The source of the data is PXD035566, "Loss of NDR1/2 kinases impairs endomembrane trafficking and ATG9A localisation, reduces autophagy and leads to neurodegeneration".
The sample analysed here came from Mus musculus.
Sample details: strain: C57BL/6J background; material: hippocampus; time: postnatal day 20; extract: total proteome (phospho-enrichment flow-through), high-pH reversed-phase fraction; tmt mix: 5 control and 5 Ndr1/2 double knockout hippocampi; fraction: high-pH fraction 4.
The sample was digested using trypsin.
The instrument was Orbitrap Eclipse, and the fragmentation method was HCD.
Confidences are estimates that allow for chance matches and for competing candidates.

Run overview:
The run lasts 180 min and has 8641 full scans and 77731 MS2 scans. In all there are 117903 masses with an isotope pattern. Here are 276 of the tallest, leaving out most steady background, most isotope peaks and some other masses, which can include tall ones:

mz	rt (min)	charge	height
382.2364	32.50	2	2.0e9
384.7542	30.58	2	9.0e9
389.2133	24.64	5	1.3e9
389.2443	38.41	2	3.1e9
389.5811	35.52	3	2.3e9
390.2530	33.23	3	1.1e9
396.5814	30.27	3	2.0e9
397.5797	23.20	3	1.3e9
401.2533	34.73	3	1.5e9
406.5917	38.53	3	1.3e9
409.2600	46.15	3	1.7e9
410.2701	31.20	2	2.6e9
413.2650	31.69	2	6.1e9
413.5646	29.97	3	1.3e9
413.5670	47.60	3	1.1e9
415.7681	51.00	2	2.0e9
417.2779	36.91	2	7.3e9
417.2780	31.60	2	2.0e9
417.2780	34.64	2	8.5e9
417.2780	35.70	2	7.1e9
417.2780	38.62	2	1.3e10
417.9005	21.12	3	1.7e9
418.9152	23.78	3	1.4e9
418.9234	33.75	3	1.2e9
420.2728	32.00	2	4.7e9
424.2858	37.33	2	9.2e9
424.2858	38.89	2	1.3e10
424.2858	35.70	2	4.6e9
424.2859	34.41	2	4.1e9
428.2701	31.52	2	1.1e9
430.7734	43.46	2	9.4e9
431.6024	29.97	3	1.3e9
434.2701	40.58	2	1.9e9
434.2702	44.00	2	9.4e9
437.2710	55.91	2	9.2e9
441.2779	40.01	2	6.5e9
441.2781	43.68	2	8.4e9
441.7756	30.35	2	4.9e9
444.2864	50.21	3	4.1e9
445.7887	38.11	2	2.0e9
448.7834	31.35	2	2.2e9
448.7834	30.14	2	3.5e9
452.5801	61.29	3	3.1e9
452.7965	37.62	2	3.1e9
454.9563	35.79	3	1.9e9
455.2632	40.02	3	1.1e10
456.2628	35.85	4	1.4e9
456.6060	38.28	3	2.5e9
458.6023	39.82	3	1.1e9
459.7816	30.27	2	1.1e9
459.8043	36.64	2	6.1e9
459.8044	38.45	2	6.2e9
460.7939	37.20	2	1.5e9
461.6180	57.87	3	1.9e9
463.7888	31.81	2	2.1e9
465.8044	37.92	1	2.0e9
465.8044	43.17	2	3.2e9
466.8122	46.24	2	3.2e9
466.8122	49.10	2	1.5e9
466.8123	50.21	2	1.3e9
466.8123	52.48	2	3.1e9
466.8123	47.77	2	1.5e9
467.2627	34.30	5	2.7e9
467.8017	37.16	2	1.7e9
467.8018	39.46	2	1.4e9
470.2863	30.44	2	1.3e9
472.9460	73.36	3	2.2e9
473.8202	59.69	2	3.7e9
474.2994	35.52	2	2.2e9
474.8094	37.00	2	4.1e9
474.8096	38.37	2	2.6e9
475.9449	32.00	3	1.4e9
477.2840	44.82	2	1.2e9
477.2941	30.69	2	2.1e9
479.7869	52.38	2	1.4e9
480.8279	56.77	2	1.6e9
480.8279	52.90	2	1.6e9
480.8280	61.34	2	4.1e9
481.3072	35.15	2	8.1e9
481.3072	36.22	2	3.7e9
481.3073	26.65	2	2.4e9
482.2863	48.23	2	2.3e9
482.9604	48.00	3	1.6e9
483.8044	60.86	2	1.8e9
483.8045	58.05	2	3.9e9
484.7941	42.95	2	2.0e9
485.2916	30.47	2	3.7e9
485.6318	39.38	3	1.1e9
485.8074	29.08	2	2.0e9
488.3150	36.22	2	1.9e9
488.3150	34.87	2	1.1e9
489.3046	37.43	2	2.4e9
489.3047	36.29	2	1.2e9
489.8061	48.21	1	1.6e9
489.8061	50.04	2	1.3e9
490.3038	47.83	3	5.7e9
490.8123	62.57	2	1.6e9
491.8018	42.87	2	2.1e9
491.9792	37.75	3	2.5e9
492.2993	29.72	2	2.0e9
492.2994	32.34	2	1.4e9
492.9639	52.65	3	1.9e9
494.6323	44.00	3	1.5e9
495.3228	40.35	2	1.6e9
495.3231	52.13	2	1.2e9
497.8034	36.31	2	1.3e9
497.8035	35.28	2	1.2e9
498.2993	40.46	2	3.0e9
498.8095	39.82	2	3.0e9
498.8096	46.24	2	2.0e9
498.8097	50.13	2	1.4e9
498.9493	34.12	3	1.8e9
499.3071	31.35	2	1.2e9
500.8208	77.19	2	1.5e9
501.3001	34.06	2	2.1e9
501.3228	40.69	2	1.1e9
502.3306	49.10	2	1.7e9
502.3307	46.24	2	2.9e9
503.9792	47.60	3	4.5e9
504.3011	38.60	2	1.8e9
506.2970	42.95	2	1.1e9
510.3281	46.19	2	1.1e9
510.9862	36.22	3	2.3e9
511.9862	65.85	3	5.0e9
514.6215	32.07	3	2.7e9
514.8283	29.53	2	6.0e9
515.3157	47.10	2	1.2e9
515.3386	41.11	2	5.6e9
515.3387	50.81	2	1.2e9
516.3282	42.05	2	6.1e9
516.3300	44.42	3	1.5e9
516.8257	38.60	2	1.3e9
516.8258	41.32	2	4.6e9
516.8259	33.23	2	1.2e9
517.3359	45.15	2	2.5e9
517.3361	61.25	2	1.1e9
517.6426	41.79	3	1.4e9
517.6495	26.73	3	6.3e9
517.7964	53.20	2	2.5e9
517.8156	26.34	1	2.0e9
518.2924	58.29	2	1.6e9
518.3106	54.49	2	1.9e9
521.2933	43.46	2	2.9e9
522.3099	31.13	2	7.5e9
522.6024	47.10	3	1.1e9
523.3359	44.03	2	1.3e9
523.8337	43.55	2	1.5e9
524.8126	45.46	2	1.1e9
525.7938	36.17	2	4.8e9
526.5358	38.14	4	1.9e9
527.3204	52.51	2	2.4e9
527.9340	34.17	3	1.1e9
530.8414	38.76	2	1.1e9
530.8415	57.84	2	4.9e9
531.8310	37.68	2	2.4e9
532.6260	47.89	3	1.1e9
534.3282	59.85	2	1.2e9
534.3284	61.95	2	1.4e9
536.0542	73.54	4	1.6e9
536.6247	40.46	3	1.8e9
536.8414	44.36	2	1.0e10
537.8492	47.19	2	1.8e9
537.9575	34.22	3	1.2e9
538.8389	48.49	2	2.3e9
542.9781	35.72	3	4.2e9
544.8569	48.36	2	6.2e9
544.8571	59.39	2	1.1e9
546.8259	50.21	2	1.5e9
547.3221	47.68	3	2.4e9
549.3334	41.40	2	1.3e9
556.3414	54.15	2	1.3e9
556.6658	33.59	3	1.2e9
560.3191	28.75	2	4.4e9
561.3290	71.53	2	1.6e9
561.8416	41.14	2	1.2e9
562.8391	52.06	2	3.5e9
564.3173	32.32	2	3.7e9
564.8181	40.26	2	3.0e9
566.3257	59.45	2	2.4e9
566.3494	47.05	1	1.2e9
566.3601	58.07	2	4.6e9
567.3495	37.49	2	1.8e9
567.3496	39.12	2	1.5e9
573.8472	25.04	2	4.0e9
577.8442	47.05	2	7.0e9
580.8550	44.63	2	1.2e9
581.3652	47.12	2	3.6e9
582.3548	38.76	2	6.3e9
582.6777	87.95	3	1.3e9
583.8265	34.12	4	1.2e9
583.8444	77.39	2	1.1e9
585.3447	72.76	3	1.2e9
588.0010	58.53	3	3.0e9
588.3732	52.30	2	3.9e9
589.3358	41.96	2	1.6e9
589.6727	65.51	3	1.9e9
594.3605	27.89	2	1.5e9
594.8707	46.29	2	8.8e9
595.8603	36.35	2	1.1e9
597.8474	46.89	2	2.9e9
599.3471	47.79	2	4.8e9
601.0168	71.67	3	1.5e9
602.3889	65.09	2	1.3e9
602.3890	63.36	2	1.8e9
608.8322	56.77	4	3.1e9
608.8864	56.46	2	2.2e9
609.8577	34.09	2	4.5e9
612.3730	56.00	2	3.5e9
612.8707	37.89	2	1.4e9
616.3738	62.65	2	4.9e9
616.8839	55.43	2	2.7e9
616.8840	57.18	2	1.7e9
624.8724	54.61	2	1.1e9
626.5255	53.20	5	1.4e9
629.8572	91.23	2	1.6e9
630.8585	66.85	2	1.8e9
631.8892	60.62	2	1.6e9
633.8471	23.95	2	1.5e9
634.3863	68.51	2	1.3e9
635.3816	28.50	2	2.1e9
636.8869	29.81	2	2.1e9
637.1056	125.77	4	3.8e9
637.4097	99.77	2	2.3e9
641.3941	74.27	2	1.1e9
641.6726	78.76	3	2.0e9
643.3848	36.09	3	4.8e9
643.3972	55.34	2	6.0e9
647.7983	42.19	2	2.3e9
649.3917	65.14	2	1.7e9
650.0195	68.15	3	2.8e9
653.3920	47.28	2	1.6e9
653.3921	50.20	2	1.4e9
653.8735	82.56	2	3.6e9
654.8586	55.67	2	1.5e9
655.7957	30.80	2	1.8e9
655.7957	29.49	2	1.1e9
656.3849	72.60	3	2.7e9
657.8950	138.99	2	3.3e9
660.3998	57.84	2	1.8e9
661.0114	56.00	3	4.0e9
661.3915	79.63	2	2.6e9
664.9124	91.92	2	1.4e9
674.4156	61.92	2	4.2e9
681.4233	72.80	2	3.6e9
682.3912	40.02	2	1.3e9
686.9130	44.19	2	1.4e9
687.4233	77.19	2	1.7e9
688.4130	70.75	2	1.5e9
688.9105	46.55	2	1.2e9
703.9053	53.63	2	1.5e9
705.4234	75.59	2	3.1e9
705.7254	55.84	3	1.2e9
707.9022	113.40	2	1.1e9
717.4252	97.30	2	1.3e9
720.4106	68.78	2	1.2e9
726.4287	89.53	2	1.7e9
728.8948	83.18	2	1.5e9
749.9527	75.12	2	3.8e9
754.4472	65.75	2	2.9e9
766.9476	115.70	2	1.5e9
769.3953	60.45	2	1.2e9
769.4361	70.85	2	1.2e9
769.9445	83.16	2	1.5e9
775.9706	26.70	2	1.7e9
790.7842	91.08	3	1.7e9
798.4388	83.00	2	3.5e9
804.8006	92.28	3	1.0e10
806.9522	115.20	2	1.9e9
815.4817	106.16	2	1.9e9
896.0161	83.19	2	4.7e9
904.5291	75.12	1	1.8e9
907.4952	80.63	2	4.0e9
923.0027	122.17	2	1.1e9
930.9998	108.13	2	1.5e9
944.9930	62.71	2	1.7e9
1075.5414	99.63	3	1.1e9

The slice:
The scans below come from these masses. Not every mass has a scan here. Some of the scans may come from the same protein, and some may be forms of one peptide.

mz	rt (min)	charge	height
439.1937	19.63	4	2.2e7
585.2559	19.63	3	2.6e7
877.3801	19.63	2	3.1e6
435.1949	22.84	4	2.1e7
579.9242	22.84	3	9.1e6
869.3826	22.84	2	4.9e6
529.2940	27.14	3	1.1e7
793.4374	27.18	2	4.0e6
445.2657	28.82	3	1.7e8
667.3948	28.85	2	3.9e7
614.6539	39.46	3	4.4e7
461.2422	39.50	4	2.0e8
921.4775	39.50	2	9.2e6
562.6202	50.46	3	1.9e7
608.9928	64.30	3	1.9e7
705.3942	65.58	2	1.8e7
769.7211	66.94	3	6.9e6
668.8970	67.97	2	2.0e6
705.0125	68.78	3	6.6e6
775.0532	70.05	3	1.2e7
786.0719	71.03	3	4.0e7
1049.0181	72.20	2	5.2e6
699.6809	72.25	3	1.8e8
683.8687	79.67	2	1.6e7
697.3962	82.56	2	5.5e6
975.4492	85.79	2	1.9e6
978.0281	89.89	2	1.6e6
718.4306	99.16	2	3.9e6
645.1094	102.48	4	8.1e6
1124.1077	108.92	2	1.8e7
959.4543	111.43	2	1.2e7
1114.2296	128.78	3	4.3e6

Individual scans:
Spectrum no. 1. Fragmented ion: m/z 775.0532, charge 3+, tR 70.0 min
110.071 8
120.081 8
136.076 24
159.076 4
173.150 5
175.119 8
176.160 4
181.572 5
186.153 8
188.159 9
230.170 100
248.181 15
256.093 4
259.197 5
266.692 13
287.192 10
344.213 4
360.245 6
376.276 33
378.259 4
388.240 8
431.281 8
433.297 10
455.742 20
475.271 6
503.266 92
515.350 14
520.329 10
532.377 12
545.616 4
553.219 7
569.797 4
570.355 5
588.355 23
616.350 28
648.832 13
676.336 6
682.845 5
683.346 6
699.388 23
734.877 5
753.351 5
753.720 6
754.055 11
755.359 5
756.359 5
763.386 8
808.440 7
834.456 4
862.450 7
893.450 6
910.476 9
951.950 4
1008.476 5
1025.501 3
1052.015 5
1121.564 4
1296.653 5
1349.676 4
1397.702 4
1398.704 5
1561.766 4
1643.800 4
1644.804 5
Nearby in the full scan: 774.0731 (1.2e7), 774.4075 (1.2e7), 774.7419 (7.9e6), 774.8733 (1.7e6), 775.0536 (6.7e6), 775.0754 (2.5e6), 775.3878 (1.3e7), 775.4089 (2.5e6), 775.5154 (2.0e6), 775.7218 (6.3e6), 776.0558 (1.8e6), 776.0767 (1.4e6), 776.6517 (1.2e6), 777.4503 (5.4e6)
Candidates:
  [+229.1629]-GTDIM[+15.9949]YTGTLDC[+57.0215]W[+31.9898]RK[+229.1629] (prob. 90%)
From: ADP/ATP translocase 2 (Slc25a5, P51881)
Fragment ions: 376.276 y1, 532.377 y2, 266.692 y2^2+, 910.476 y4, 455.742 y4^2+, 1025.501 y5, 569.797 y6^2+, 1296.653 y8, 648.832 y8^2+, 1397.702 y9, 287.192 b1, 388.240 b2, 503.266 b3, 616.350 b4, 763.386 b5, 515.350 y2-17, 893.450 y4-17, 1008.476 y5-17, 1121.564 y6-17, 1643.800 y11-64, 699.388 b5-64, 862.450 b6-64, 1349.676 b11-64, 259.197 a1, 360.245 a2, 475.271 a3, 588.355 a4, 753.720 parent-64^3+, 159.076 int. TG, 136.076 imm Y, 230.170 intact tag, 754.055 parent-64^3+ 13C, 1398.704 y9 13C, 1644.804 y11-64 13C

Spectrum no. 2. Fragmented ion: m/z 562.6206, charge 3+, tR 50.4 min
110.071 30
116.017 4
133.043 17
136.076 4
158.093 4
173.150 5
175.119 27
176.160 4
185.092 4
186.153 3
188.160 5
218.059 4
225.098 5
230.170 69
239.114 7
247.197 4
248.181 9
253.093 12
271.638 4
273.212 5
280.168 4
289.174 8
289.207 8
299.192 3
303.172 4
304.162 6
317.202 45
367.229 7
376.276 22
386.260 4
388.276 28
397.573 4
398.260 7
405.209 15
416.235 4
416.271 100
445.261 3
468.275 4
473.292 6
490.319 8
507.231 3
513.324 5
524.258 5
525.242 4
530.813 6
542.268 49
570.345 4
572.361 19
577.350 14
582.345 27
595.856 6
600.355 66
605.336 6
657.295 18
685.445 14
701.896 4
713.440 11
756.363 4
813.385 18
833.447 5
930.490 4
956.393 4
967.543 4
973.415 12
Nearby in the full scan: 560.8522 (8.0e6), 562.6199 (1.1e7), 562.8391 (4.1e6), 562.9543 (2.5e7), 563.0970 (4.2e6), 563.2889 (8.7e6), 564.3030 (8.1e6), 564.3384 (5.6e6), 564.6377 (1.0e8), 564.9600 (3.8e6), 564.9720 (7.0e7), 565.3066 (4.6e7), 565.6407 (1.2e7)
Candidates:
  [+229.1629]-SVPSLC[+57.0215]GVDHTER (prob. 99%)
From: Protein kinase C gamma type (Prkcg, P63318)
Fragment ions: 175.119 y1, 304.162 y2, 405.209 y3, 542.268 y4, 271.638 y4^2+, 657.295 y5, 756.363 y6, 813.385 y7, 973.415 y8, 317.202 b1, 416.271 b2, 513.324 b3, 600.355 b4, 713.440 b5, 930.490 b7, 158.093 y1-17, 524.258 y4-18, 525.242 y4-17, 956.393 y8-17, 398.260 b2-18, 582.345 b4-18, 289.207 a1, 388.276 a2, 572.361 a4, 685.445 a5, 185.092 int. PS, 218.059 int. C[+57.0215]G, 225.098 int. DH-28, 239.114 int. HT, 253.093 int. DH, 110.071 imm H, 133.043 imm C(cam), 230.170 intact tag

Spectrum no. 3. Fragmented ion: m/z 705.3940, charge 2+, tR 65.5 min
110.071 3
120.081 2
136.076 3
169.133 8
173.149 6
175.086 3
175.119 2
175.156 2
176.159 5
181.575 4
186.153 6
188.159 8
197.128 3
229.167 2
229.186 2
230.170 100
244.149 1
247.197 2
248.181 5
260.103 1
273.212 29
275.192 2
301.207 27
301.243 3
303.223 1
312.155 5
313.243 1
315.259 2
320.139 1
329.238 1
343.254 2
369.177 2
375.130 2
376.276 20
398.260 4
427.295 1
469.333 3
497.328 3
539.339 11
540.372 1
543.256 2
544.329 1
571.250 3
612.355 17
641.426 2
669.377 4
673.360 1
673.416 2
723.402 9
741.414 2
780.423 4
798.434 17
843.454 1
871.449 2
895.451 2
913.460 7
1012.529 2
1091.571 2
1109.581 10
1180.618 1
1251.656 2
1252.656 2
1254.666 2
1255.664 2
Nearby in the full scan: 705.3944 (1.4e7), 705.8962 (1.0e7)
Candidates:
  [+229.1629]-APVDGW[+15.9949]YK[+229.1629] (prob. 90%)
From: Protein kinase C gamma type (Prkcg, P63318)
Fragment ions: 376.276 y1, 539.339 y2, 741.414 y3, 798.434 y4, 913.460 y5, 1012.529 y6, 1109.581 y7, 301.207 b1, 398.260 b2, 497.328 b3, 612.355 b4, 669.377 b5, 871.449 b6, 723.402 y3-18, 780.423 y4-18, 895.451 y5-18, 1091.571 y7-18, 273.212 a1, 469.333 a3, 843.454 a6, 169.133 int. PV-28, 197.128 int. PV, 260.103 int. GW[+15.9949], 312.155 int. PVD, 369.177 int. PVDG, 375.130 int. DGW[+15.9949], 571.250 int. PVDGW[+15.9949], 136.076 imm Y, 230.170 intact tag

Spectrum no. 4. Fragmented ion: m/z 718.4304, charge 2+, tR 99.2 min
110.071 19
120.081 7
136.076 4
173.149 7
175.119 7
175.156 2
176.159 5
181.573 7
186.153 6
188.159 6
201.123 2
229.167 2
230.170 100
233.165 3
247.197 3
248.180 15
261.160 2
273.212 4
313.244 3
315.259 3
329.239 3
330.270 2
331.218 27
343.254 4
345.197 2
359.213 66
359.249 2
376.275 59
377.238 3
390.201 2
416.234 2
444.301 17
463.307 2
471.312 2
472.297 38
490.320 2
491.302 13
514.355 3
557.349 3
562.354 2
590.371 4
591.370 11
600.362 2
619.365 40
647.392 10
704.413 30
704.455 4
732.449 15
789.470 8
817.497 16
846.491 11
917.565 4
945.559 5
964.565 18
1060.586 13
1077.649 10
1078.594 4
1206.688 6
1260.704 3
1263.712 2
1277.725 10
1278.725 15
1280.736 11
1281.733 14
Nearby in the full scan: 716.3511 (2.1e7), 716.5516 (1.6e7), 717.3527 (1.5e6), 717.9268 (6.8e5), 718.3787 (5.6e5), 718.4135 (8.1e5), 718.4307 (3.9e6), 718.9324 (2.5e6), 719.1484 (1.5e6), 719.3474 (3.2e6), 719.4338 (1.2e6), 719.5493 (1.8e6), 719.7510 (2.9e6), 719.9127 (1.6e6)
Candidates:
  [+229.1629]-Q[+0.9840]IFLGGVDK[+229.1629] (prob. 99%)
From: ADP/ATP translocase 2 (Slc25a5, P51881)
Fragment ions: 376.275 y1, 491.302 y2, 590.371 y3, 647.392 y4, 704.413 y5, 817.497 y6, 964.565 y7, 1077.649 y8, 359.213 b1, 472.297 b2, 619.365 b3, 732.449 b4, 789.470 b5, 846.491 b6, 945.559 b7, 1060.586 b8, 359.249 y1-17, 331.218 a1, 444.301 a2, 591.370 a3, 704.455 a4, 917.565 a7, 233.165 int. IF-28, 261.160 int. IF, 120.081 imm F, 230.170 intact tag

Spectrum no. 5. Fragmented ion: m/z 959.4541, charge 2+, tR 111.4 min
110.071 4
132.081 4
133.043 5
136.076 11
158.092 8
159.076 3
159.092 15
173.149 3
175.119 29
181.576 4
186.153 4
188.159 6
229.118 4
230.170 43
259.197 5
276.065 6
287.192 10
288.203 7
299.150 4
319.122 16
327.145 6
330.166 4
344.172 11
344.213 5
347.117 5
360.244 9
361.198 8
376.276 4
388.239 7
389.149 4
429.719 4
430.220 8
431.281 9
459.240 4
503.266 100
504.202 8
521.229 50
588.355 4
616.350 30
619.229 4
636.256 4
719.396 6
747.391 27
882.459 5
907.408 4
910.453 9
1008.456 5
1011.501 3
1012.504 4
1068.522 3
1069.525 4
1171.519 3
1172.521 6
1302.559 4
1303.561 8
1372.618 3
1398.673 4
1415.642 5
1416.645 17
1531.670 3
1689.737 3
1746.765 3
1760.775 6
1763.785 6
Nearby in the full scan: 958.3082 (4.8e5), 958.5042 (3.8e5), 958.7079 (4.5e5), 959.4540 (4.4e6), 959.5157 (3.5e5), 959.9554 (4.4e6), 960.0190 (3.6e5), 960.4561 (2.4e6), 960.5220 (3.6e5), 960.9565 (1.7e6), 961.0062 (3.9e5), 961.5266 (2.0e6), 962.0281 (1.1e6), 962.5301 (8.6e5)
Against scan 1, this peptide measures about 405.24 Da lighter. Shared peaks include scan 1's b1, b2, b3 and b4.
Candidates:
  [+229.1629]-GTDIMYTGTLDC[+57.0215]WR (prob. 99%)
From: ADP/ATP translocase 2 (Slc25a5, P51881)
Fragment ions: 175.119 y1, 361.198 y2, 521.229 y3, 636.256 y4, 907.408 y7, 1008.456 y8, 1171.519 y9, 1302.559 y10, 1415.642 y11, 287.192 b1, 388.239 b2, 503.266 b3, 616.350 b4, 747.391 b5, 910.453 b6, 1011.501 b7, 1068.522 b8, 158.092 y1-17, 344.172 y2-17, 504.202 y3-17, 619.229 y4-17, 259.197 a1, 360.244 a2, 588.355 a4, 719.396 a5, 882.459 a6, 159.076 int. TG, 229.118 int. DI, 276.065 int. DC[+57.0215], 319.122 int. C[+57.0215]W-28, 330.166 int. TDI, 347.117 int. C[+57.0215]W, 389.149 int. LDC[+57.0215], 133.043 imm C(cam), 136.076 imm Y, 159.092 imm W, 230.170 intact tag, 1012.504 b7 13C

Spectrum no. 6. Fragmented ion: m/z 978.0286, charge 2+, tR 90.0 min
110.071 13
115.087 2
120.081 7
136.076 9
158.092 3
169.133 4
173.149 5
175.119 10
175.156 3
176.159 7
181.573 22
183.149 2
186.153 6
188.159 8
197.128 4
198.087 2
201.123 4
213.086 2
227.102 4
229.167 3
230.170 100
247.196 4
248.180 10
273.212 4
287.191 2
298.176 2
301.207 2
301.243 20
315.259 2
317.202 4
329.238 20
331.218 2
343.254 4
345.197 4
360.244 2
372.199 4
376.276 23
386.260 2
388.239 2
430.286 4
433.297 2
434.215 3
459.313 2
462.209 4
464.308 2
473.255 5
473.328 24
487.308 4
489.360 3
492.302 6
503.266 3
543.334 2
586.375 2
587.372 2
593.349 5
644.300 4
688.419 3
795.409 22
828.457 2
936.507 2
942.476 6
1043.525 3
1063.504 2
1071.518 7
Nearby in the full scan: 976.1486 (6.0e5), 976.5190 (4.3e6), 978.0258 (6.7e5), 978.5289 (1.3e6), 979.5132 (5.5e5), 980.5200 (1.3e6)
Candidates:
  [+229.1629]-VYTSDFEPVTNPK[+229.1629] (prob. 99%)
From: Serine/threonine-protein kinase NLK (Nlk, O54949)
Fragment ions: 376.276 y1, 473.328 y2, 587.372 y3, 688.419 y4, 329.238 b1, 492.302 b2, 593.349 b3, 795.409 b5, 942.476 b6, 1071.518 b7, 301.243 a1, 464.308 a2, 1043.525 a7, 298.176 int. PVT, 120.081 imm F, 136.076 imm Y, 230.170 intact tag

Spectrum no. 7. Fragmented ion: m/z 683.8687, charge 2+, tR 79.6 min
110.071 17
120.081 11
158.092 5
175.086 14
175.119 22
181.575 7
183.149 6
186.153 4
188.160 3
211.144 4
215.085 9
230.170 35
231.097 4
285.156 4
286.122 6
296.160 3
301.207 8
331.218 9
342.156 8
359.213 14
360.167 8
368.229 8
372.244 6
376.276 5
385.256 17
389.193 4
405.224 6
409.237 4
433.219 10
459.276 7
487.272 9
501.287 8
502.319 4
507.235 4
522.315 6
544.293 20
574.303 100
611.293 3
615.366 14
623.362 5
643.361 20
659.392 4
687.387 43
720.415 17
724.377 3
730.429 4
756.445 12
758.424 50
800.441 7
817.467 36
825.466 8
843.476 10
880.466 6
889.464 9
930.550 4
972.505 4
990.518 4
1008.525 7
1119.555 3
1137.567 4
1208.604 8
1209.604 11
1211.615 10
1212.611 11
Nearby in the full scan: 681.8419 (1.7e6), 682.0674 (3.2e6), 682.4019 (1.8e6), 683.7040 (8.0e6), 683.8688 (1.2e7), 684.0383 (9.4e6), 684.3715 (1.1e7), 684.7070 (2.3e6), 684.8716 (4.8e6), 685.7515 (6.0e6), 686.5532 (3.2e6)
Candidates:
  [+229.1629]-EQGVLSFW[+15.9949]R (prob. 75%)
From: ADP/ATP translocase 2 (Slc25a5, P51881), if the peptide is right
Fragment ions: 175.119 y1, 611.293 y4, 724.377 y5, 880.466 y7, 1008.525 y8, 359.213 b1, 487.272 b2, 544.293 b3, 643.361 b4, 756.445 b5, 843.476 b6, 158.092 y1-17, 360.167 y2-17, 507.235 y3-17, 990.518 y8-18, 825.466 b6-18, 331.218 a1, 459.276 a2, 615.366 a4, 285.156 int. QGV, 120.081 imm F, 230.170 intact tag

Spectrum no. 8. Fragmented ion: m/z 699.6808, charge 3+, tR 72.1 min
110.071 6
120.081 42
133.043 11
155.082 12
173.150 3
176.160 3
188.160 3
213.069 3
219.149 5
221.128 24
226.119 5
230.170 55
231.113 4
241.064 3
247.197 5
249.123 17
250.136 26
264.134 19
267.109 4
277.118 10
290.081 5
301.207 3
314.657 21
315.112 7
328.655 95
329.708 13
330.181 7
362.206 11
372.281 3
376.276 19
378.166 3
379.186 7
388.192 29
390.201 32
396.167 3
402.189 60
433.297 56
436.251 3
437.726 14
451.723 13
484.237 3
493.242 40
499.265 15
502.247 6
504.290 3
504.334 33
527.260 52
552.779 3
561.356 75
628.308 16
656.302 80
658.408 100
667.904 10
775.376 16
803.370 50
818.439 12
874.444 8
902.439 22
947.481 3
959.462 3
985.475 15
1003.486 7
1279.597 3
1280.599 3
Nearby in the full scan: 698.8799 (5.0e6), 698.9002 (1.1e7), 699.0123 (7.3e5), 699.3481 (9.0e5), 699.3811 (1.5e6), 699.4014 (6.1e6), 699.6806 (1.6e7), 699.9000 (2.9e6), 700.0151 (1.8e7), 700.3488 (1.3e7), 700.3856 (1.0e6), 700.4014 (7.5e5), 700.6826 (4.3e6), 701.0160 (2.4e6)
Candidates:
  [+229.1629]-C[+57.0215]HEFVTFEC[+57.0215]PGAGK[+229.1629] (prob. 99%)
From: Protein kinase C gamma type (Prkcg, P63318)
Fragment ions: 376.276 y1, 433.297 y2, 504.334 y3, 561.356 y4, 658.408 y5, 329.708 y5^2+, 818.439 y6, 947.481 y7, 390.201 b1, 527.260 b2, 264.134 b2^2+, 656.302 b3, 328.655 b3^2+, 803.370 b4, 402.189 b4^2+, 902.439 b5, 451.723 b5^2+, 1003.486 b6, 502.247 b6^2+, 1279.597 b8, 985.475 b6-18, 493.242 b6-18^2+, 362.206 a1, 499.265 a2, 628.308 a3, 775.376 a4, 874.444 a5, 155.082 int. PG, 221.128 int. TF-28, 226.119 int. PGA, 231.113 int. TF-18, 249.123 int. TF, 267.109 int. HE, 277.118 int. EF, 290.081 int. EC[+57.0215], 315.112 int. C[+57.0215]PG, 378.166 int. TFE, 110.071 imm H, 120.081 imm F, 133.043 imm C(cam), 230.170 intact tag, 1280.599 b8 13C

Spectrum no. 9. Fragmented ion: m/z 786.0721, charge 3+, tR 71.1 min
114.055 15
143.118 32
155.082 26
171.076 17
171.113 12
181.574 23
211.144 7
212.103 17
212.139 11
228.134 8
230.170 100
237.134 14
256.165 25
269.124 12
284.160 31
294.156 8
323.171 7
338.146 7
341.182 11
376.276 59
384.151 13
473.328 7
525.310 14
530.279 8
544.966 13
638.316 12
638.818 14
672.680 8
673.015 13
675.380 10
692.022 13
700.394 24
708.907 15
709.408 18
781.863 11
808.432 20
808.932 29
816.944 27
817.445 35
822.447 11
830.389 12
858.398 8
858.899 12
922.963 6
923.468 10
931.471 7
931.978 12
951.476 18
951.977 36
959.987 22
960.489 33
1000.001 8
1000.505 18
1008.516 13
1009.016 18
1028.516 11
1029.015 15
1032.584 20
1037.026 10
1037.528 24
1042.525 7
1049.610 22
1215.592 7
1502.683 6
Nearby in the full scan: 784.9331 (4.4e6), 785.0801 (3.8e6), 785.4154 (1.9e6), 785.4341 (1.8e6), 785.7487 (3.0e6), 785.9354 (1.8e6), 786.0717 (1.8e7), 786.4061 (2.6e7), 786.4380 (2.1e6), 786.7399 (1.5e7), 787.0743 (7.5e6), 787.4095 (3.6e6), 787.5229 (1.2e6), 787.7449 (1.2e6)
Candidates:
  [+42.0106]-AGLGPGGGDSEGGPRPLFC[+57.0215]RK[+229.1629] (prob. 99%)
From: Protein kinase C gamma type (Prkcg, P63318)
Fragment ions: 376.276 y1, 1049.610 y6, 525.310 y6^2+, 708.907 y10^2+, 816.944 y12^2+, 931.471 y15^2+, 959.987 y16^2+, 1008.516 y17^2+, 1037.026 y18^2+, 114.055 b1, 171.076 b2, 284.160 b3, 341.182 b4, 675.380 y3-17, 822.447 y4-17, 1032.584 y6-17, 700.394 y10-17^2+, 808.432 y12-17^2+, 922.963 y15-17^2+, 951.476 y16-17^2+, 1000.001 y17-17^2+, 1028.516 y18-17^2+, 323.171 b4-18, 256.165 a3, 212.103 int. GPG, 228.134 int. GLG, 269.124 int. GPGG, 384.151 int. PGGGD, 230.170 intact tag, 709.408 y10^2+ 13C, 808.932 y12-17^2+ 13C, 817.445 y12^2+ 13C, 923.468 y15-17^2+ 13C, 931.978 y15^2+ 13C, 951.977 y16-17^2+ 13C, 960.489 y16^2+ 13C, 1000.505 y17-17^2+ 13C, 1009.016 y17^2+ 13C, 1029.015 y18-17^2+ 13C, 1037.528 y18^2+ 13C

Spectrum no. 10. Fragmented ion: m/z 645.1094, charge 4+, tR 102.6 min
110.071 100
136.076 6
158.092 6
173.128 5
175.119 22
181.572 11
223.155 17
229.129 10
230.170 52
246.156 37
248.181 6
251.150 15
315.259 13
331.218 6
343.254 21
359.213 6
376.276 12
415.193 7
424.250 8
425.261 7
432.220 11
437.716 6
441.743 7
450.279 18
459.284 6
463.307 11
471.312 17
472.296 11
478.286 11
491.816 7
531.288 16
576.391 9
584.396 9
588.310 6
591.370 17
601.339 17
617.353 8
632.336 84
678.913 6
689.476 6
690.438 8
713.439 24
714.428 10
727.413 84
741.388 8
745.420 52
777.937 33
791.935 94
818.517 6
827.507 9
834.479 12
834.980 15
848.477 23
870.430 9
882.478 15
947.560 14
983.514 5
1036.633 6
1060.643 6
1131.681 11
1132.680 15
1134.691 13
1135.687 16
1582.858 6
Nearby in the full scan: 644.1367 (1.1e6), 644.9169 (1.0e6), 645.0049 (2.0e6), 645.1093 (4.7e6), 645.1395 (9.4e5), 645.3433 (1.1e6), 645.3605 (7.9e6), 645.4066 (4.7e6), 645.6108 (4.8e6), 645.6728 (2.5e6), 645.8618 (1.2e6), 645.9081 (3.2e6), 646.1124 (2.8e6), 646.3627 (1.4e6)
Candidates:
  [+229.1629]-LQLEIRAPTSDEIHITVGEAR (prob. 99%)
From: Protein kinase C gamma type (Prkcg, P63318)
Fragment ions: 175.119 y1, 246.156 y2, 432.220 y4, 531.288 y5, 632.336 y6, 745.420 y7, 882.478 y8, 441.743 y8^2+, 343.254 b1, 471.312 b2, 584.396 b3, 713.439 b4, 491.816 b6^2+, 727.413 b11^2+, 1582.858 b12, 791.935 b12^2+, 848.477 b13^2+, 158.092 y1-17, 229.129 y2-17, 415.193 y4-17, 1036.633 b7-17, 315.259 a1, 223.155 int. IH-28, 251.150 int. IH, 110.071 imm H, 230.170 intact tag

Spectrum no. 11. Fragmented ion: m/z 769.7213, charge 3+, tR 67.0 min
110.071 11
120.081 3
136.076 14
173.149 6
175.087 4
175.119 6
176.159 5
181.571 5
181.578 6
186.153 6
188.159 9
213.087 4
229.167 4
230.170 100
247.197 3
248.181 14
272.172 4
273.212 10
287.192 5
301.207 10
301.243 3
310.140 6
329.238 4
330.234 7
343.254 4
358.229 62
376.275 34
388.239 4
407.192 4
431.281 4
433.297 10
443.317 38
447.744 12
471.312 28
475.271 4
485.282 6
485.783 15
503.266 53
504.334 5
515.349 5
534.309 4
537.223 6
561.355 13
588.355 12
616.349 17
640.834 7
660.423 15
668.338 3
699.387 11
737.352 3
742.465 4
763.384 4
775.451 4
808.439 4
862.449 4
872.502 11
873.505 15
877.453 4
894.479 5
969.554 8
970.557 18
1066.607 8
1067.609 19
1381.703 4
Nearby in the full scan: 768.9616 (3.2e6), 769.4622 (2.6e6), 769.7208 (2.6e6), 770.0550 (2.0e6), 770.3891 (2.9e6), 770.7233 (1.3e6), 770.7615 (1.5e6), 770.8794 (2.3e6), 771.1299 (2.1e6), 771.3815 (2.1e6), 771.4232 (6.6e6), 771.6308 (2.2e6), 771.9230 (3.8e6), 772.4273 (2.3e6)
Compared with scan 1, the neutral mass is about 16.00 Da lighter. Recurring here: scan 1's b1, b2, b3, b4, b5 and y1. Moved by the same mass, divided by the ion's charge: scan 1's y4 to 894.479, y4^2+ to 447.744, y8^2+ to 640.834, y9 to 1381.703.
Candidates:
  [+229.1629]-GTDIM[+15.9949]YTGTLDC[+57.0215]W[+15.9949]RK[+229.1629] (prob. 75%)
From: ADP/ATP translocase 2 (Slc25a5, P51881), if the peptide is right
Fragment ions: 376.275 y1, 894.479 y4, 447.744 y4^2+, 640.834 y8^2+, 1381.703 y9, 287.192 b1, 388.239 b2, 503.266 b3, 616.349 b4, 763.384 b5, 515.349 y2-17, 877.453 y4-17, 699.387 b5-64, 862.449 b6-64, 475.271 a3, 588.355 a4, 136.076 imm Y, 230.170 intact tag

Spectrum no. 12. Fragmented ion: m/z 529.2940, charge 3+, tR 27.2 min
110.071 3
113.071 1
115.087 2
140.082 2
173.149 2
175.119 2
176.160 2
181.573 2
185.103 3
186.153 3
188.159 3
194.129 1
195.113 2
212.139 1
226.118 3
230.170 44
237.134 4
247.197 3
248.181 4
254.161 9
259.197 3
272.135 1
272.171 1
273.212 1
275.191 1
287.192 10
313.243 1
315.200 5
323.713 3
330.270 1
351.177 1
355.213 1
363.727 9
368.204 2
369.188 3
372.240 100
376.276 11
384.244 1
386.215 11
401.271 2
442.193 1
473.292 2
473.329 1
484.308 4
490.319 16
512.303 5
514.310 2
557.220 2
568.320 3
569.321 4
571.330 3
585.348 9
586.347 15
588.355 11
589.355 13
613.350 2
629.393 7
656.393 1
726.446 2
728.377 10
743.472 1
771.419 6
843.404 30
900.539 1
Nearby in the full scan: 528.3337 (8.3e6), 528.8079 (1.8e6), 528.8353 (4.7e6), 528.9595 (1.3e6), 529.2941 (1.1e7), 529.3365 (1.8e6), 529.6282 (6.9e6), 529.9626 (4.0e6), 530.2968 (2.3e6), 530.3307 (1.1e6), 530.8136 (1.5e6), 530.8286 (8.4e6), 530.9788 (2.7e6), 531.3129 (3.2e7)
Candidates:
  [+229.1629]-GPQTDDPRNK[+229.1629] (prob. 99%)
From: Protein kinase C gamma type (Prkcg, P63318)
Fragment ions: 376.276 y1, 490.319 y2, 323.713 y3^2+, 743.472 y4, 372.240 y4^2+, 287.192 b1, 384.244 b2, 512.303 b3, 613.350 b4, 728.377 b5, 843.404 b6, 473.292 y2-17, 629.393 y3-17, 315.200 y3-17^2+, 726.446 y4-17, 363.727 y4-17^2+, 259.197 a1, 484.308 a3, 226.118 int. PQ, 254.161 int. PR, 368.204 int. PRN, 369.188 int. DPR, 442.193 int. PQTD, 557.220 int. PQTDD, 230.170 intact tag

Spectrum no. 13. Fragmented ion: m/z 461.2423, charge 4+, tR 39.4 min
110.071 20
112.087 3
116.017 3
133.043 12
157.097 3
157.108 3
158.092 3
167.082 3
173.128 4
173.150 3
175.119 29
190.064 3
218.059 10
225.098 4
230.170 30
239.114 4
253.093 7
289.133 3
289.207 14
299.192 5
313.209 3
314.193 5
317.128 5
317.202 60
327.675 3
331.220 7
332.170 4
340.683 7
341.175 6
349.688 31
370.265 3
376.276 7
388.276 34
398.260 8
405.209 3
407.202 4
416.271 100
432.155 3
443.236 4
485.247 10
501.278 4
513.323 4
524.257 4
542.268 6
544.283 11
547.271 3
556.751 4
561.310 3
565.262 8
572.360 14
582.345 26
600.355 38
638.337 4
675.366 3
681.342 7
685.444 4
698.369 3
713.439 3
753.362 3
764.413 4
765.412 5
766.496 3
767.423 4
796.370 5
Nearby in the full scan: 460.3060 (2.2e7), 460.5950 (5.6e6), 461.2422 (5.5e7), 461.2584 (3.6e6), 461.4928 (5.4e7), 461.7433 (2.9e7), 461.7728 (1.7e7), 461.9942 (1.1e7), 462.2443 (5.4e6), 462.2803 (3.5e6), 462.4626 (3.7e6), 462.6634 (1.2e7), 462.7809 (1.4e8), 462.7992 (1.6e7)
Against scan 2, the neutral mass is about 156.10 Da heavier. Recurring here: that scan's b1, b2, b3, b4, b5 and y1. Shifted by that mass, divided by the ion's charge: scan 2's y3 to 561.310 (y4 here), y4 to 698.369 (y5 here), y4^2+ to 349.688 (y5^2+ here).
Candidates:
  [+229.1629]-SVPSLC[+57.0215]GVDHTERR (prob. 99%)
From: Protein kinase C gamma type (Prkcg, P63318)
Fragment ions: 175.119 y1, 331.220 y2, 561.310 y4, 698.369 y5, 349.688 y5^2+, 407.202 y6^2+, 485.247 y8^2+, 565.262 y9^2+, 317.202 b1, 416.271 b2, 513.323 b3, 600.355 b4, 713.439 b5, 157.108 y1-18, 158.092 y1-17, 313.209 y2-18, 314.193 y2-17, 443.236 y3-17, 544.283 y4-17, 681.342 y5-17, 340.683 y5-18^2+, 341.175 y5-17^2+, 796.370 y6-17, 556.751 y9-17^2+, 398.260 b2-18, 582.345 b4-18, 289.207 a1, 388.276 a2, 572.360 a4, 685.444 a5, 157.097 int. GV, 190.064 int. C[+57.0215]G-28, 218.059 int. C[+57.0215]G, 225.098 int. DH-28, 239.114 int. HT, 253.093 int. DH, 317.128 int. C[+57.0215]GV, 432.155 int. C[+57.0215]GVD, 524.257 int. HTER, 110.071 imm H, 112.087 imm R-17, 133.043 imm C(cam), 230.170 intact tag

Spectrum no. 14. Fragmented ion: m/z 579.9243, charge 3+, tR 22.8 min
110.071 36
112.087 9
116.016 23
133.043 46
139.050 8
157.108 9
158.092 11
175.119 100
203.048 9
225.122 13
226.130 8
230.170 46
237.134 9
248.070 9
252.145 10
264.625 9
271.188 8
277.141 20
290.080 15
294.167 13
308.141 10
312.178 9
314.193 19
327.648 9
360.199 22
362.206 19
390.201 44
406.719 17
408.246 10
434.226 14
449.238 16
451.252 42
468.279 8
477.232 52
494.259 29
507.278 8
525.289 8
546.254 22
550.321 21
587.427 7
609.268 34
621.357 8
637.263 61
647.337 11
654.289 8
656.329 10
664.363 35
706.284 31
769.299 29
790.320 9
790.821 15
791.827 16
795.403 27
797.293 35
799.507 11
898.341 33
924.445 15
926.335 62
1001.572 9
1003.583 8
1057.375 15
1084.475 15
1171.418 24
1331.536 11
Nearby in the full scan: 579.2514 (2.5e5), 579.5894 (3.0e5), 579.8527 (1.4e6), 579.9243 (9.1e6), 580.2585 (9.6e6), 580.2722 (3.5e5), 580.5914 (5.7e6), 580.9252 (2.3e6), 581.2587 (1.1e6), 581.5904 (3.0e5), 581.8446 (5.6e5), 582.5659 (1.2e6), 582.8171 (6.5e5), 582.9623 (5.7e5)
Candidates:
  [+229.1629]-C[+57.0215]SC[+57.0215]C[+57.0215]EMNVHRR (prob. 99%)
From: Protein kinase C gamma type (Prkcg, P63318)
Fragment ions: 175.119 y1, 468.279 y3, 406.719 y6^2+, 390.201 b1, 477.232 b2, 637.263 b3, 797.293 b4, 926.335 b5, 1057.375 b6, 1171.418 b7, 157.108 y1-18, 158.092 y1-17, 314.193 y2-17, 451.252 y3-17, 226.130 y3-17^2+, 550.321 y4-17, 664.363 y5-17, 795.403 y6-17, 924.445 y7-17, 1084.475 y8-17, 1331.536 y10-17, 362.206 a1, 449.238 a2, 609.268 a3, 769.299 a4, 898.341 a5, 237.134 int. VH, 248.070 int. SC[+57.0215], 290.080 int. C[+57.0215]E, 294.167 int. HR, 507.278 int. NVHR, 110.071 imm H, 112.087 imm R-17, 133.043 imm C(cam), 230.170 intact tag

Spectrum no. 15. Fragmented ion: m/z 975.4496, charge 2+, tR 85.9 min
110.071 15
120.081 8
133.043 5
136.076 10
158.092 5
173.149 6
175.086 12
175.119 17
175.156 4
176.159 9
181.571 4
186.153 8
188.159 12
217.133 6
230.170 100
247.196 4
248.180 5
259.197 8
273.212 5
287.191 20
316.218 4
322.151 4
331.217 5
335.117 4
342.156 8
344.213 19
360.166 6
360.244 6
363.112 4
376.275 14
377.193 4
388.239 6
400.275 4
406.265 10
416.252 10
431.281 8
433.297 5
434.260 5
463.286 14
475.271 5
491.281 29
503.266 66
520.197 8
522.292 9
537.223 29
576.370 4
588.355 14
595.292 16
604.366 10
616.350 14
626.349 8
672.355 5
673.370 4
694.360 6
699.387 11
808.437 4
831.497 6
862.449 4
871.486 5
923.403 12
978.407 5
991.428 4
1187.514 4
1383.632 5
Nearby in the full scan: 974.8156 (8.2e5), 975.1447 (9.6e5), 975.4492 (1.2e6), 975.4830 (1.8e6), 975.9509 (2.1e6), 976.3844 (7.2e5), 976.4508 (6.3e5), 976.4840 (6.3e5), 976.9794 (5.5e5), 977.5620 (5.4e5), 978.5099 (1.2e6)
Against scan 5, this peptide measures about 31.99 Da heavier. The peaks in common include that scan's b1, b2, b3, b4 and y1.
Candidates:
  [+229.1629]-GTDIM[+15.9949]YTGTLDC[+57.0215]W[+15.9949]R (prob. 90%)
From: ADP/ATP translocase 2 (Slc25a5, P51881)
Fragment ions: 175.119 y1, 377.193 y2, 537.223 y3, 923.403 y7, 1187.514 y9, 287.191 b1, 388.239 b2, 503.266 b3, 616.350 b4, 158.092 y1-17, 360.166 y2-17, 520.197 y3-17, 1383.632 y11-64, 699.387 b5-64, 862.449 b6-64, 259.197 a1, 360.244 a2, 475.271 a3, 588.355 a4, 133.043 imm C(cam), 136.076 imm Y, 230.170 intact tag

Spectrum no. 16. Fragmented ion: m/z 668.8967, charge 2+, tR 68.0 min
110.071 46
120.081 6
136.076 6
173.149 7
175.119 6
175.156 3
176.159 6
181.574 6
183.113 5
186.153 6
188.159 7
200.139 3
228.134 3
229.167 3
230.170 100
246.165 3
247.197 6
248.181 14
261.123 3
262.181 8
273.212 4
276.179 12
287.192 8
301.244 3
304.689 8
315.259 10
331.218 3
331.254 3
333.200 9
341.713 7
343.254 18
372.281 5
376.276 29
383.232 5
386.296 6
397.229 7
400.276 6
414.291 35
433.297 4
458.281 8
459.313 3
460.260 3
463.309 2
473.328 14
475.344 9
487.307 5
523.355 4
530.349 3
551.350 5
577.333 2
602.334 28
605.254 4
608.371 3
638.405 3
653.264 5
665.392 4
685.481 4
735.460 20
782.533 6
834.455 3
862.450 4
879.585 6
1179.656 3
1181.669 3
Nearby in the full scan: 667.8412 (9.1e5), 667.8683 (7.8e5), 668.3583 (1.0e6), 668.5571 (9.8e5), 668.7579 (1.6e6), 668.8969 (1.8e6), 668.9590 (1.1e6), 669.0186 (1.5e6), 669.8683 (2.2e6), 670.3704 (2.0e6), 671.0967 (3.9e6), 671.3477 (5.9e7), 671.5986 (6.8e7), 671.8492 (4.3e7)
Candidates:
  [+229.1629]-GLSDPYVK[+229.1629] (prob. 99%)
From: Protein kinase C gamma type (Prkcg, P63318) (or a close relative)
Fragment ions: 376.276 y1, 475.344 y2, 638.405 y3, 735.460 y4, 287.192 b1, 400.276 b2, 487.307 b3, 602.334 b4, 862.450 b6, 460.260 y6-18^2+, 372.281 a2, 459.313 a3, 834.455 a6, 136.076 imm Y, 230.170 intact tag

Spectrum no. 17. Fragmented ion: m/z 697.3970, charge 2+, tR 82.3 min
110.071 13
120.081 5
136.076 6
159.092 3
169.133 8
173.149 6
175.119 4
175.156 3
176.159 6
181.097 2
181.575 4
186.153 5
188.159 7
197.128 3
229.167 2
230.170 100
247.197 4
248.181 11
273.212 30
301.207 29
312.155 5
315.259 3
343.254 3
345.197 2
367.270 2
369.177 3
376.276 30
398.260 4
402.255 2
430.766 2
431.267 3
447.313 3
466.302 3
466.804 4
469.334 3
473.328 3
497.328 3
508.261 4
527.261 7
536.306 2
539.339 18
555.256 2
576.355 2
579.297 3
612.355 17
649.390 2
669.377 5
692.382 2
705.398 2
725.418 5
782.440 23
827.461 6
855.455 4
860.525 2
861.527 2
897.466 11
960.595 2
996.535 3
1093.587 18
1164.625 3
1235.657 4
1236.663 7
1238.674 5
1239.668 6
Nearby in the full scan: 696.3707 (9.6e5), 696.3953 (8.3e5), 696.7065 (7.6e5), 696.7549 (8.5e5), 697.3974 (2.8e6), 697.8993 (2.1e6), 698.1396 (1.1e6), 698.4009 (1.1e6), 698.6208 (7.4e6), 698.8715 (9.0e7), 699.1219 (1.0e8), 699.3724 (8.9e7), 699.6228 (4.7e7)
Against scan 3, the neutral mass is about 15.99 Da lighter. Recurring here: that scan's b1, b2, b3, b4, b5, y1 and y2. Moved by the same mass: scan 3's b6 to 855.455, y3 to 725.418, y4 to 782.440, y5 to 897.466, y6 to 996.535.
Candidates:
  [+229.1629]-APVDGWYK[+229.1629] (prob. 99%)
From: Protein kinase C gamma type (Prkcg, P63318)
Fragment ions: 376.276 y1, 539.339 y2, 725.418 y3, 782.440 y4, 897.466 y5, 996.535 y6, 1093.587 y7, 301.207 b1, 398.260 b2, 497.328 b3, 612.355 b4, 669.377 b5, 855.455 b6, 273.212 a1, 469.334 a3, 827.461 a6, 169.133 int. PV-28, 197.128 int. PV, 312.155 int. PVD, 369.177 int. PVDG, 555.256 int. PVDGW, 136.076 imm Y, 159.092 imm W, 230.170 intact tag

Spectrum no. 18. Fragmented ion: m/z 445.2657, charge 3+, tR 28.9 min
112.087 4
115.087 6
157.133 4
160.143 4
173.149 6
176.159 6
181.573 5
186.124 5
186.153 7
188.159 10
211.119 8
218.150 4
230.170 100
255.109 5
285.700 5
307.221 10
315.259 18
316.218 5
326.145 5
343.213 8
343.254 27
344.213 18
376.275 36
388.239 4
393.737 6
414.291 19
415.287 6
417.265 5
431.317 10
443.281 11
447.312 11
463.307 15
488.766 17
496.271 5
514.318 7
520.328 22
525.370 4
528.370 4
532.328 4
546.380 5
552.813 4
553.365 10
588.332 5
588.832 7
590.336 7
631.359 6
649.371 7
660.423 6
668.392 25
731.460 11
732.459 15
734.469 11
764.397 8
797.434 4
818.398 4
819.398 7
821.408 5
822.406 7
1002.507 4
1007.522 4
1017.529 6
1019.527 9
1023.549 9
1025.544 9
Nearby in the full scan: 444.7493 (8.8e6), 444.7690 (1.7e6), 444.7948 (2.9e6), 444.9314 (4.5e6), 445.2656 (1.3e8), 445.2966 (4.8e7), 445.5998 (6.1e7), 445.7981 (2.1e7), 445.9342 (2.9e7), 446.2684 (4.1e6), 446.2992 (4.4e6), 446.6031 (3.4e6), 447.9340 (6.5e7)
Candidates:
  [+229.1629]-IARDEGSK[+229.1629] (prob. 99%)
From: ADP/ATP translocase 2 (Slc25a5, P51881)
Fragment ions: 376.275 y1, 463.307 y2, 520.328 y3, 649.371 y4, 764.397 y5, 496.271 y7^2+, 343.254 b1, 414.291 b2, 285.700 b3^2+, 343.213 b4^2+, 631.359 y4-18, 553.365 b3-17, 668.392 b4-17, 797.434 b5-17, 315.259 a1, 112.087 imm R-17, 230.170 intact tag

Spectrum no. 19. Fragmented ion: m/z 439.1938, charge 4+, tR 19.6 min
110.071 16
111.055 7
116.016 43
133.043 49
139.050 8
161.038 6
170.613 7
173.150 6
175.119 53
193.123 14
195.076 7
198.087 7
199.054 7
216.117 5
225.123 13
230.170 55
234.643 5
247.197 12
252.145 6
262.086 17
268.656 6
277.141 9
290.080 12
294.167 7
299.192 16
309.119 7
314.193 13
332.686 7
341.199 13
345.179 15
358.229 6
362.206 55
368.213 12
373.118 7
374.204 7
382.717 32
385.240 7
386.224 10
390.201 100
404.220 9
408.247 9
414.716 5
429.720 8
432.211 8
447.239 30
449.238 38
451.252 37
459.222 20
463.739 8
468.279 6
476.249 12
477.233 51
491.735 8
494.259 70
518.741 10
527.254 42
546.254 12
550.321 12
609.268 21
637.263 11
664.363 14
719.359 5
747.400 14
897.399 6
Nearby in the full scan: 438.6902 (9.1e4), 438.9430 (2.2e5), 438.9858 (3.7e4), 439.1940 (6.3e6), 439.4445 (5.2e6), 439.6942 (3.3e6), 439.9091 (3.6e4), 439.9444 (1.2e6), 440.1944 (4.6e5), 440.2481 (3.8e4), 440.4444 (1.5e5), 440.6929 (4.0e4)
Against scan 14, this peptide measures about 16.00 Da heavier. Shared peaks include that scan's b1, b2, b3, y1 and y3. Moved by the same mass, divided by the ion's charge: that scan's y6^2+ to 414.716.
Candidates:
  [+229.1629]-C[+57.0215]SC[+57.0215]C[+57.0215]EM[+15.9949]NVHRR (prob. 99%)
From: Protein kinase C gamma type (Prkcg, P63318)
Fragment ions: 175.119 y1, 468.279 y3, 234.643 y3^2+, 341.199 y5^2+, 414.716 y6^2+, 390.201 b1, 477.233 b2, 637.263 b3, 314.193 y2-17, 451.252 y3-17, 550.321 y4-17, 664.363 y5-17, 332.686 y5-17^2+, 382.717 y6-64^2+, 459.222 b2-18, 362.206 a1, 449.238 a2, 609.268 a3, 262.086 int. M[+15.9949]N, 290.080 int. C[+57.0215]E, 294.167 int. HR, 110.071 imm H, 133.043 imm C(cam), 230.170 intact tag

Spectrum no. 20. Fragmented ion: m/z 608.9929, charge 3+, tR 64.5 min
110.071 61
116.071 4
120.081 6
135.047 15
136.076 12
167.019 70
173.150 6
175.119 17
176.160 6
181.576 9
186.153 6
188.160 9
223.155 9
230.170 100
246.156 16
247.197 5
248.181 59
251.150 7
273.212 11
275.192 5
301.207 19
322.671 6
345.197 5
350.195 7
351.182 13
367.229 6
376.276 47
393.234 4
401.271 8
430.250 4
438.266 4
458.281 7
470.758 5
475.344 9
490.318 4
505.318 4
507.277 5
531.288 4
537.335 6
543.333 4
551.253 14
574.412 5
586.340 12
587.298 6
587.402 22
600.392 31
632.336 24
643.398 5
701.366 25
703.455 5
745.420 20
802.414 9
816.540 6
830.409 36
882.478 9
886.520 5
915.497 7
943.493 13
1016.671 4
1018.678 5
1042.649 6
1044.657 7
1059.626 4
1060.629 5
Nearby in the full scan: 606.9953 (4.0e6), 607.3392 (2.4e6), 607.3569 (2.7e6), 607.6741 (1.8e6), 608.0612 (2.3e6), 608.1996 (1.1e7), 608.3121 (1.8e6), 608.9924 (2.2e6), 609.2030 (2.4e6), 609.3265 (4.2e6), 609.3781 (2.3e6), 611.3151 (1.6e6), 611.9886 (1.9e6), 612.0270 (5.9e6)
Compared with scan 10, this peptide measures about 752.45 Da lighter. Recurring here: scan 10's y1, y2, y5, y6, y7 and y8. Shifted by that mass: scan 10's b12 to 830.409 (b6 here).
Candidates:
  [+229.1629]-APTSDEIHITVGEAR (prob. 99%)
From: Protein kinase C gamma type (Prkcg, P63318)
Fragment ions: 175.119 y1, 246.156 y2, 531.288 y5, 632.336 y6, 745.420 y7, 882.478 y8, 301.207 b1, 586.340 b4, 701.366 b5, 830.409 b6, 943.493 b7, 273.212 a1, 802.414 a6, 915.497 a7, 110.071 imm H, 230.170 intact tag

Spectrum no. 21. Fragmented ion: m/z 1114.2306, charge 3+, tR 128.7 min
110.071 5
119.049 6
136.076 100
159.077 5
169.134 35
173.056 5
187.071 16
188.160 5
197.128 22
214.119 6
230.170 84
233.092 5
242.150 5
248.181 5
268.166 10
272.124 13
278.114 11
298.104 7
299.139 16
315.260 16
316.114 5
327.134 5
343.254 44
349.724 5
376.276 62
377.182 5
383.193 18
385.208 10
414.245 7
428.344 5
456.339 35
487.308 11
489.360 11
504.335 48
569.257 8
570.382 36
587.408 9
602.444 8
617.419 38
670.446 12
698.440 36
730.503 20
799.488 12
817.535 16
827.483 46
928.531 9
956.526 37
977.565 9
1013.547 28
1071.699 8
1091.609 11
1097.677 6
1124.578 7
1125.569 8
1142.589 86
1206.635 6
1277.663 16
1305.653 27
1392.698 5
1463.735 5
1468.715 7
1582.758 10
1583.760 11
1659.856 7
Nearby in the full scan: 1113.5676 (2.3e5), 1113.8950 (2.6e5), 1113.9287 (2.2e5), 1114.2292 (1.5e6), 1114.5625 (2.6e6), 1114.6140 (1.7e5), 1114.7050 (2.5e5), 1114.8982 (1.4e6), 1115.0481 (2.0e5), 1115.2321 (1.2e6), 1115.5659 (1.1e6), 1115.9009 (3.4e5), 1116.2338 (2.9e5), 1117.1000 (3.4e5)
Candidates:
  [+229.1629]-LLNQEEGEYYNVPVADADNC[+57.0215]SLLQK[+229.1629] (prob. 99%)
From: Protein kinase C gamma type (Prkcg, P63318)
Fragment ions: 376.276 y1, 504.335 y2, 617.419 y3, 730.503 y4, 817.535 y5, 977.565 y6, 1091.609 y7, 1206.635 y8, 1277.663 y9, 1392.698 y10, 1463.735 y11, 1659.856 y13, 343.254 b1, 456.339 b2, 570.382 b3, 698.440 b4, 827.483 b5, 956.526 b6, 1013.547 b7, 1142.589 b8, 1305.653 b9, 1468.715 b10, 1582.758 b11, 487.308 y2-17, 1124.578 b8-18, 1125.569 b8-17, 315.260 a1, 428.344 a2, 670.446 a4, 799.488 a5, 928.531 a6, 159.077 int. EG-28, 169.134 int. VP-28, 187.071 int. EG, 197.128 int. VP, 214.119 int. NV, 242.150 int. LQ, 268.166 int. PVA, 278.114 int. YN, 298.104 int. EEG-18, 299.139 int. YY-28, 316.114 int. EEG, 327.134 int. YY, 377.182 int. YNV, 383.193 int. PVAD, 569.257 int. PVADAD, 136.076 imm Y, 230.170 intact tag, 1583.760 b11 13C

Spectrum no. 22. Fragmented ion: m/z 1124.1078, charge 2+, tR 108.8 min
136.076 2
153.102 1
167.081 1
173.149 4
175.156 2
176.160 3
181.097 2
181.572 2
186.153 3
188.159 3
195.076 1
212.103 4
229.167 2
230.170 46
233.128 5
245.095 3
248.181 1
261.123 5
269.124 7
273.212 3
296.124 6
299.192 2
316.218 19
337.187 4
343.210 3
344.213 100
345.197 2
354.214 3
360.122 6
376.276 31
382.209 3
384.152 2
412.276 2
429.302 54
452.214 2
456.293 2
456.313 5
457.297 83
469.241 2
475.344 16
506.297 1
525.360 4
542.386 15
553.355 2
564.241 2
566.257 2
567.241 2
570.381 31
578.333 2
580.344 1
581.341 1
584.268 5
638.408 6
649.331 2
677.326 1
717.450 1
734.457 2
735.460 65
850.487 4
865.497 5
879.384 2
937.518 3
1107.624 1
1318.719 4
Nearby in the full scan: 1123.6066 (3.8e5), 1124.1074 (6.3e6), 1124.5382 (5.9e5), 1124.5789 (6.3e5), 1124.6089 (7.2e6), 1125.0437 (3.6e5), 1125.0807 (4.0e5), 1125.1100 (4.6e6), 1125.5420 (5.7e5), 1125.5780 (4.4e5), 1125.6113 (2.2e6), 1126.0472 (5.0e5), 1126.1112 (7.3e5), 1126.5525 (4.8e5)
Against scan 16, this peptide measures about 910.42 Da heavier. The peaks in common include scan 16's y1, y2, y3 and y4.
Candidates:
  [+229.1629]-NLIPM[+15.9949]DPNGLSDPYVK[+229.1629] (prob. 99%)
From: Protein kinase C gamma type (Prkcg, P63318) (or a close relative)
Fragment ions: 376.276 y1, 475.344 y2, 638.408 y3, 735.460 y4, 850.487 y5, 937.518 y6, 1107.624 y8, 1318.719 y10, 344.213 b1, 457.297 b2, 570.381 b3, 717.450 y4-18, 553.355 b3-17, 865.497 b6-64, 316.218 a1, 429.302 a2, 542.386 a3, 212.103 int. PN, 233.128 int. PY-28, 245.095 int. PM[+15.9949], 261.123 int. PY, 269.124 int. PNG, 360.122 int. PM[+15.9949]D, 382.209 int. PNGL, 384.152 int. DPNG, 469.241 int. PNGLS, 584.268 int. PNGLSD, 136.076 imm Y, 230.170 intact tag

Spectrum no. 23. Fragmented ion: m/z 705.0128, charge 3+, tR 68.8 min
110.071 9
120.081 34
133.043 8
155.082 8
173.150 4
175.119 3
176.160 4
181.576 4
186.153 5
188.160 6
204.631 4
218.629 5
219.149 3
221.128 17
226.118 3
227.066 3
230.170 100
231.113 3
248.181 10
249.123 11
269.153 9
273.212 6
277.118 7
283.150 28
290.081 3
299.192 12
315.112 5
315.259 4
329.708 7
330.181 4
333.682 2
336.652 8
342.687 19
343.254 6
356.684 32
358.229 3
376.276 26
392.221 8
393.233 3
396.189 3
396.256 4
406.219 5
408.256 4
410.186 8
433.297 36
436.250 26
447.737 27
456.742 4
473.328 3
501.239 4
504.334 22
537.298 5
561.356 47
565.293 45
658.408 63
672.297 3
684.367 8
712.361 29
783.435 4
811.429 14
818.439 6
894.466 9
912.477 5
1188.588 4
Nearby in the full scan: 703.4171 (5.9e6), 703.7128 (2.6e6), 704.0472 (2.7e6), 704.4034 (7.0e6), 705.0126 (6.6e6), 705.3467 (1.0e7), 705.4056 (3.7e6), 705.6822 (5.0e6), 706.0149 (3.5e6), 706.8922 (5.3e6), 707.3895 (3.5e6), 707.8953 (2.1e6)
Against scan 8, the neutral mass is about 16.00 Da heavier. Recurring here: that scan's y1, y2, y3, y4, y5, y5^2+ and y6. Shifted by that mass, divided by the ion's charge: that scan's b3 to 672.297, b3^2+ to 336.652, b4^2+ to 410.186.
Candidates:
  [+229.1629]-C[+57.0215]H[+15.9949]EFVTFEC[+57.0215]PGAGK[+229.1629] (prob. 75%)
From: Protein kinase C gamma type (Prkcg, P63318), if the peptide is right
Fragment ions: 376.276 y1, 433.297 y2, 504.334 y3, 561.356 y4, 658.408 y5, 329.708 y5^2+, 818.439 y6, 672.297 b3, 336.652 b3^2+, 410.186 b4^2+, 712.361 y11-18^2+, 501.239 b6-18^2+, 226.118 int. PGA, 315.112 int. C[+57.0215]PG, 110.071 imm H, 120.081 imm F, 133.043 imm C(cam), 230.170 intact tag

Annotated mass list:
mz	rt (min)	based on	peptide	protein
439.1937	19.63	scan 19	[+229.1629]-C[+57.0215]SC[+57.0215]C[+57.0215]EM[+15.9949]NVHRR	Prkcg
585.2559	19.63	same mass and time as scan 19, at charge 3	[+229.1629]-C[+57.0215]SC[+57.0215]C[+57.0215]EM[+15.9949]NVHRR	Prkcg
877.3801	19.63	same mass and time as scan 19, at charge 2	[+229.1629]-C[+57.0215]SC[+57.0215]C[+57.0215]EM[+15.9949]NVHRR	Prkcg
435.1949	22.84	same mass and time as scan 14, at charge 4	[+229.1629]-C[+57.0215]SC[+57.0215]C[+57.0215]EMNVHRR	Prkcg
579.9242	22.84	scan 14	[+229.1629]-C[+57.0215]SC[+57.0215]C[+57.0215]EMNVHRR	Prkcg
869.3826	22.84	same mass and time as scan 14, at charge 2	[+229.1629]-C[+57.0215]SC[+57.0215]C[+57.0215]EMNVHRR	Prkcg
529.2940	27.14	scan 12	[+229.1629]-GPQTDDPRNK[+229.1629]	Prkcg
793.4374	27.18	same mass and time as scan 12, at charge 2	[+229.1629]-GPQTDDPRNK[+229.1629]	Prkcg
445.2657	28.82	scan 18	[+229.1629]-IARDEGSK[+229.1629]	Slc25a5
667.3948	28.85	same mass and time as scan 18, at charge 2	[+229.1629]-IARDEGSK[+229.1629]	Slc25a5
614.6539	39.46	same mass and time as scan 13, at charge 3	[+229.1629]-SVPSLC[+57.0215]GVDHTERR	Prkcg
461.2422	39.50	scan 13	[+229.1629]-SVPSLC[+57.0215]GVDHTERR	Prkcg
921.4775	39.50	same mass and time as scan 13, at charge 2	[+229.1629]-SVPSLC[+57.0215]GVDHTERR	Prkcg
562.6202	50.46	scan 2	[+229.1629]-SVPSLC[+57.0215]GVDHTER	Prkcg
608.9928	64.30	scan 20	[+229.1629]-APTSDEIHITVGEAR	Prkcg
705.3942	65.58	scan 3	[+229.1629]-APVDGW[+15.9949]YK[+229.1629]	Prkcg
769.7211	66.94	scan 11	[+229.1629]-GTDIM[+15.9949]YTGTLDC[+57.0215]W[+15.9949]RK[+229.1629] (uncertain)	Slc25a5, if the peptide is right
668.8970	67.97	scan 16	[+229.1629]-GLSDPYVK[+229.1629]	Prkcg (or a close relative)
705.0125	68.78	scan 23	[+229.1629]-C[+57.0215]H[+15.9949]EFVTFEC[+57.0215]PGAGK[+229.1629] (uncertain)	Prkcg, if the peptide is right
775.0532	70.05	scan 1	[+229.1629]-GTDIM[+15.9949]YTGTLDC[+57.0215]W[+31.9898]RK[+229.1629]	Slc25a5
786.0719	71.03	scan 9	[+42.0106]-AGLGPGGGDSEGGPRPLFC[+57.0215]RK[+229.1629]	Prkcg
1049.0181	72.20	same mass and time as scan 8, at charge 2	[+229.1629]-C[+57.0215]HEFVTFEC[+57.0215]PGAGK[+229.1629]	Prkcg
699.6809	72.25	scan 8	[+229.1629]-C[+57.0215]HEFVTFEC[+57.0215]PGAGK[+229.1629]	Prkcg
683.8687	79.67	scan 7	[+229.1629]-EQGVLSFW[+15.9949]R (uncertain)	Slc25a5, if the peptide is right
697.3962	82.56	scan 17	[+229.1629]-APVDGWYK[+229.1629]	Prkcg
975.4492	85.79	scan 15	[+229.1629]-GTDIM[+15.9949]YTGTLDC[+57.0215]W[+15.9949]R	Slc25a5
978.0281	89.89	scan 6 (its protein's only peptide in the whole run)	[+229.1629]-VYTSDFEPVTNPK[+229.1629]	Nlk (rests on one peptide)
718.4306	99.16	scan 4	[+229.1629]-Q[+0.9840]IFLGGVDK[+229.1629]	Slc25a5
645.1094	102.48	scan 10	[+229.1629]-LQLEIRAPTSDEIHITVGEAR	Prkcg
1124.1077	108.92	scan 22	[+229.1629]-NLIPM[+15.9949]DPNGLSDPYVK[+229.1629]	Prkcg (or a close relative)
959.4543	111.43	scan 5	[+229.1629]-GTDIMYTGTLDC[+57.0215]WR	Slc25a5
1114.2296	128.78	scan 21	[+229.1629]-LLNQEEGEYYNVPVADADNC[+57.0215]SLLQK[+229.1629]	Prkcg

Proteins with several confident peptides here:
- Scans 1, 4, 5, 15 and 18: 4 peptides of ADP/ATP translocase 2 (Slc25a5, P51881). These scans cover residues 97-105 and 246-268 of its 298 residues. Scans 7 and 11 may belong here too.
- Scans 2, 3, 8, 9, 10, 12, 13, 14, 16, 17, 19, 20, 21 and 22: 12 peptides of Protein kinase C gamma type (Prkcg, P63318). These scans cover residues 2-22, 77-100, 131-141, 145-158, 161-197 and 269-301 of its 697 residues. 2 of the peptides could also come from a close relative. Scan 23 may belong here too.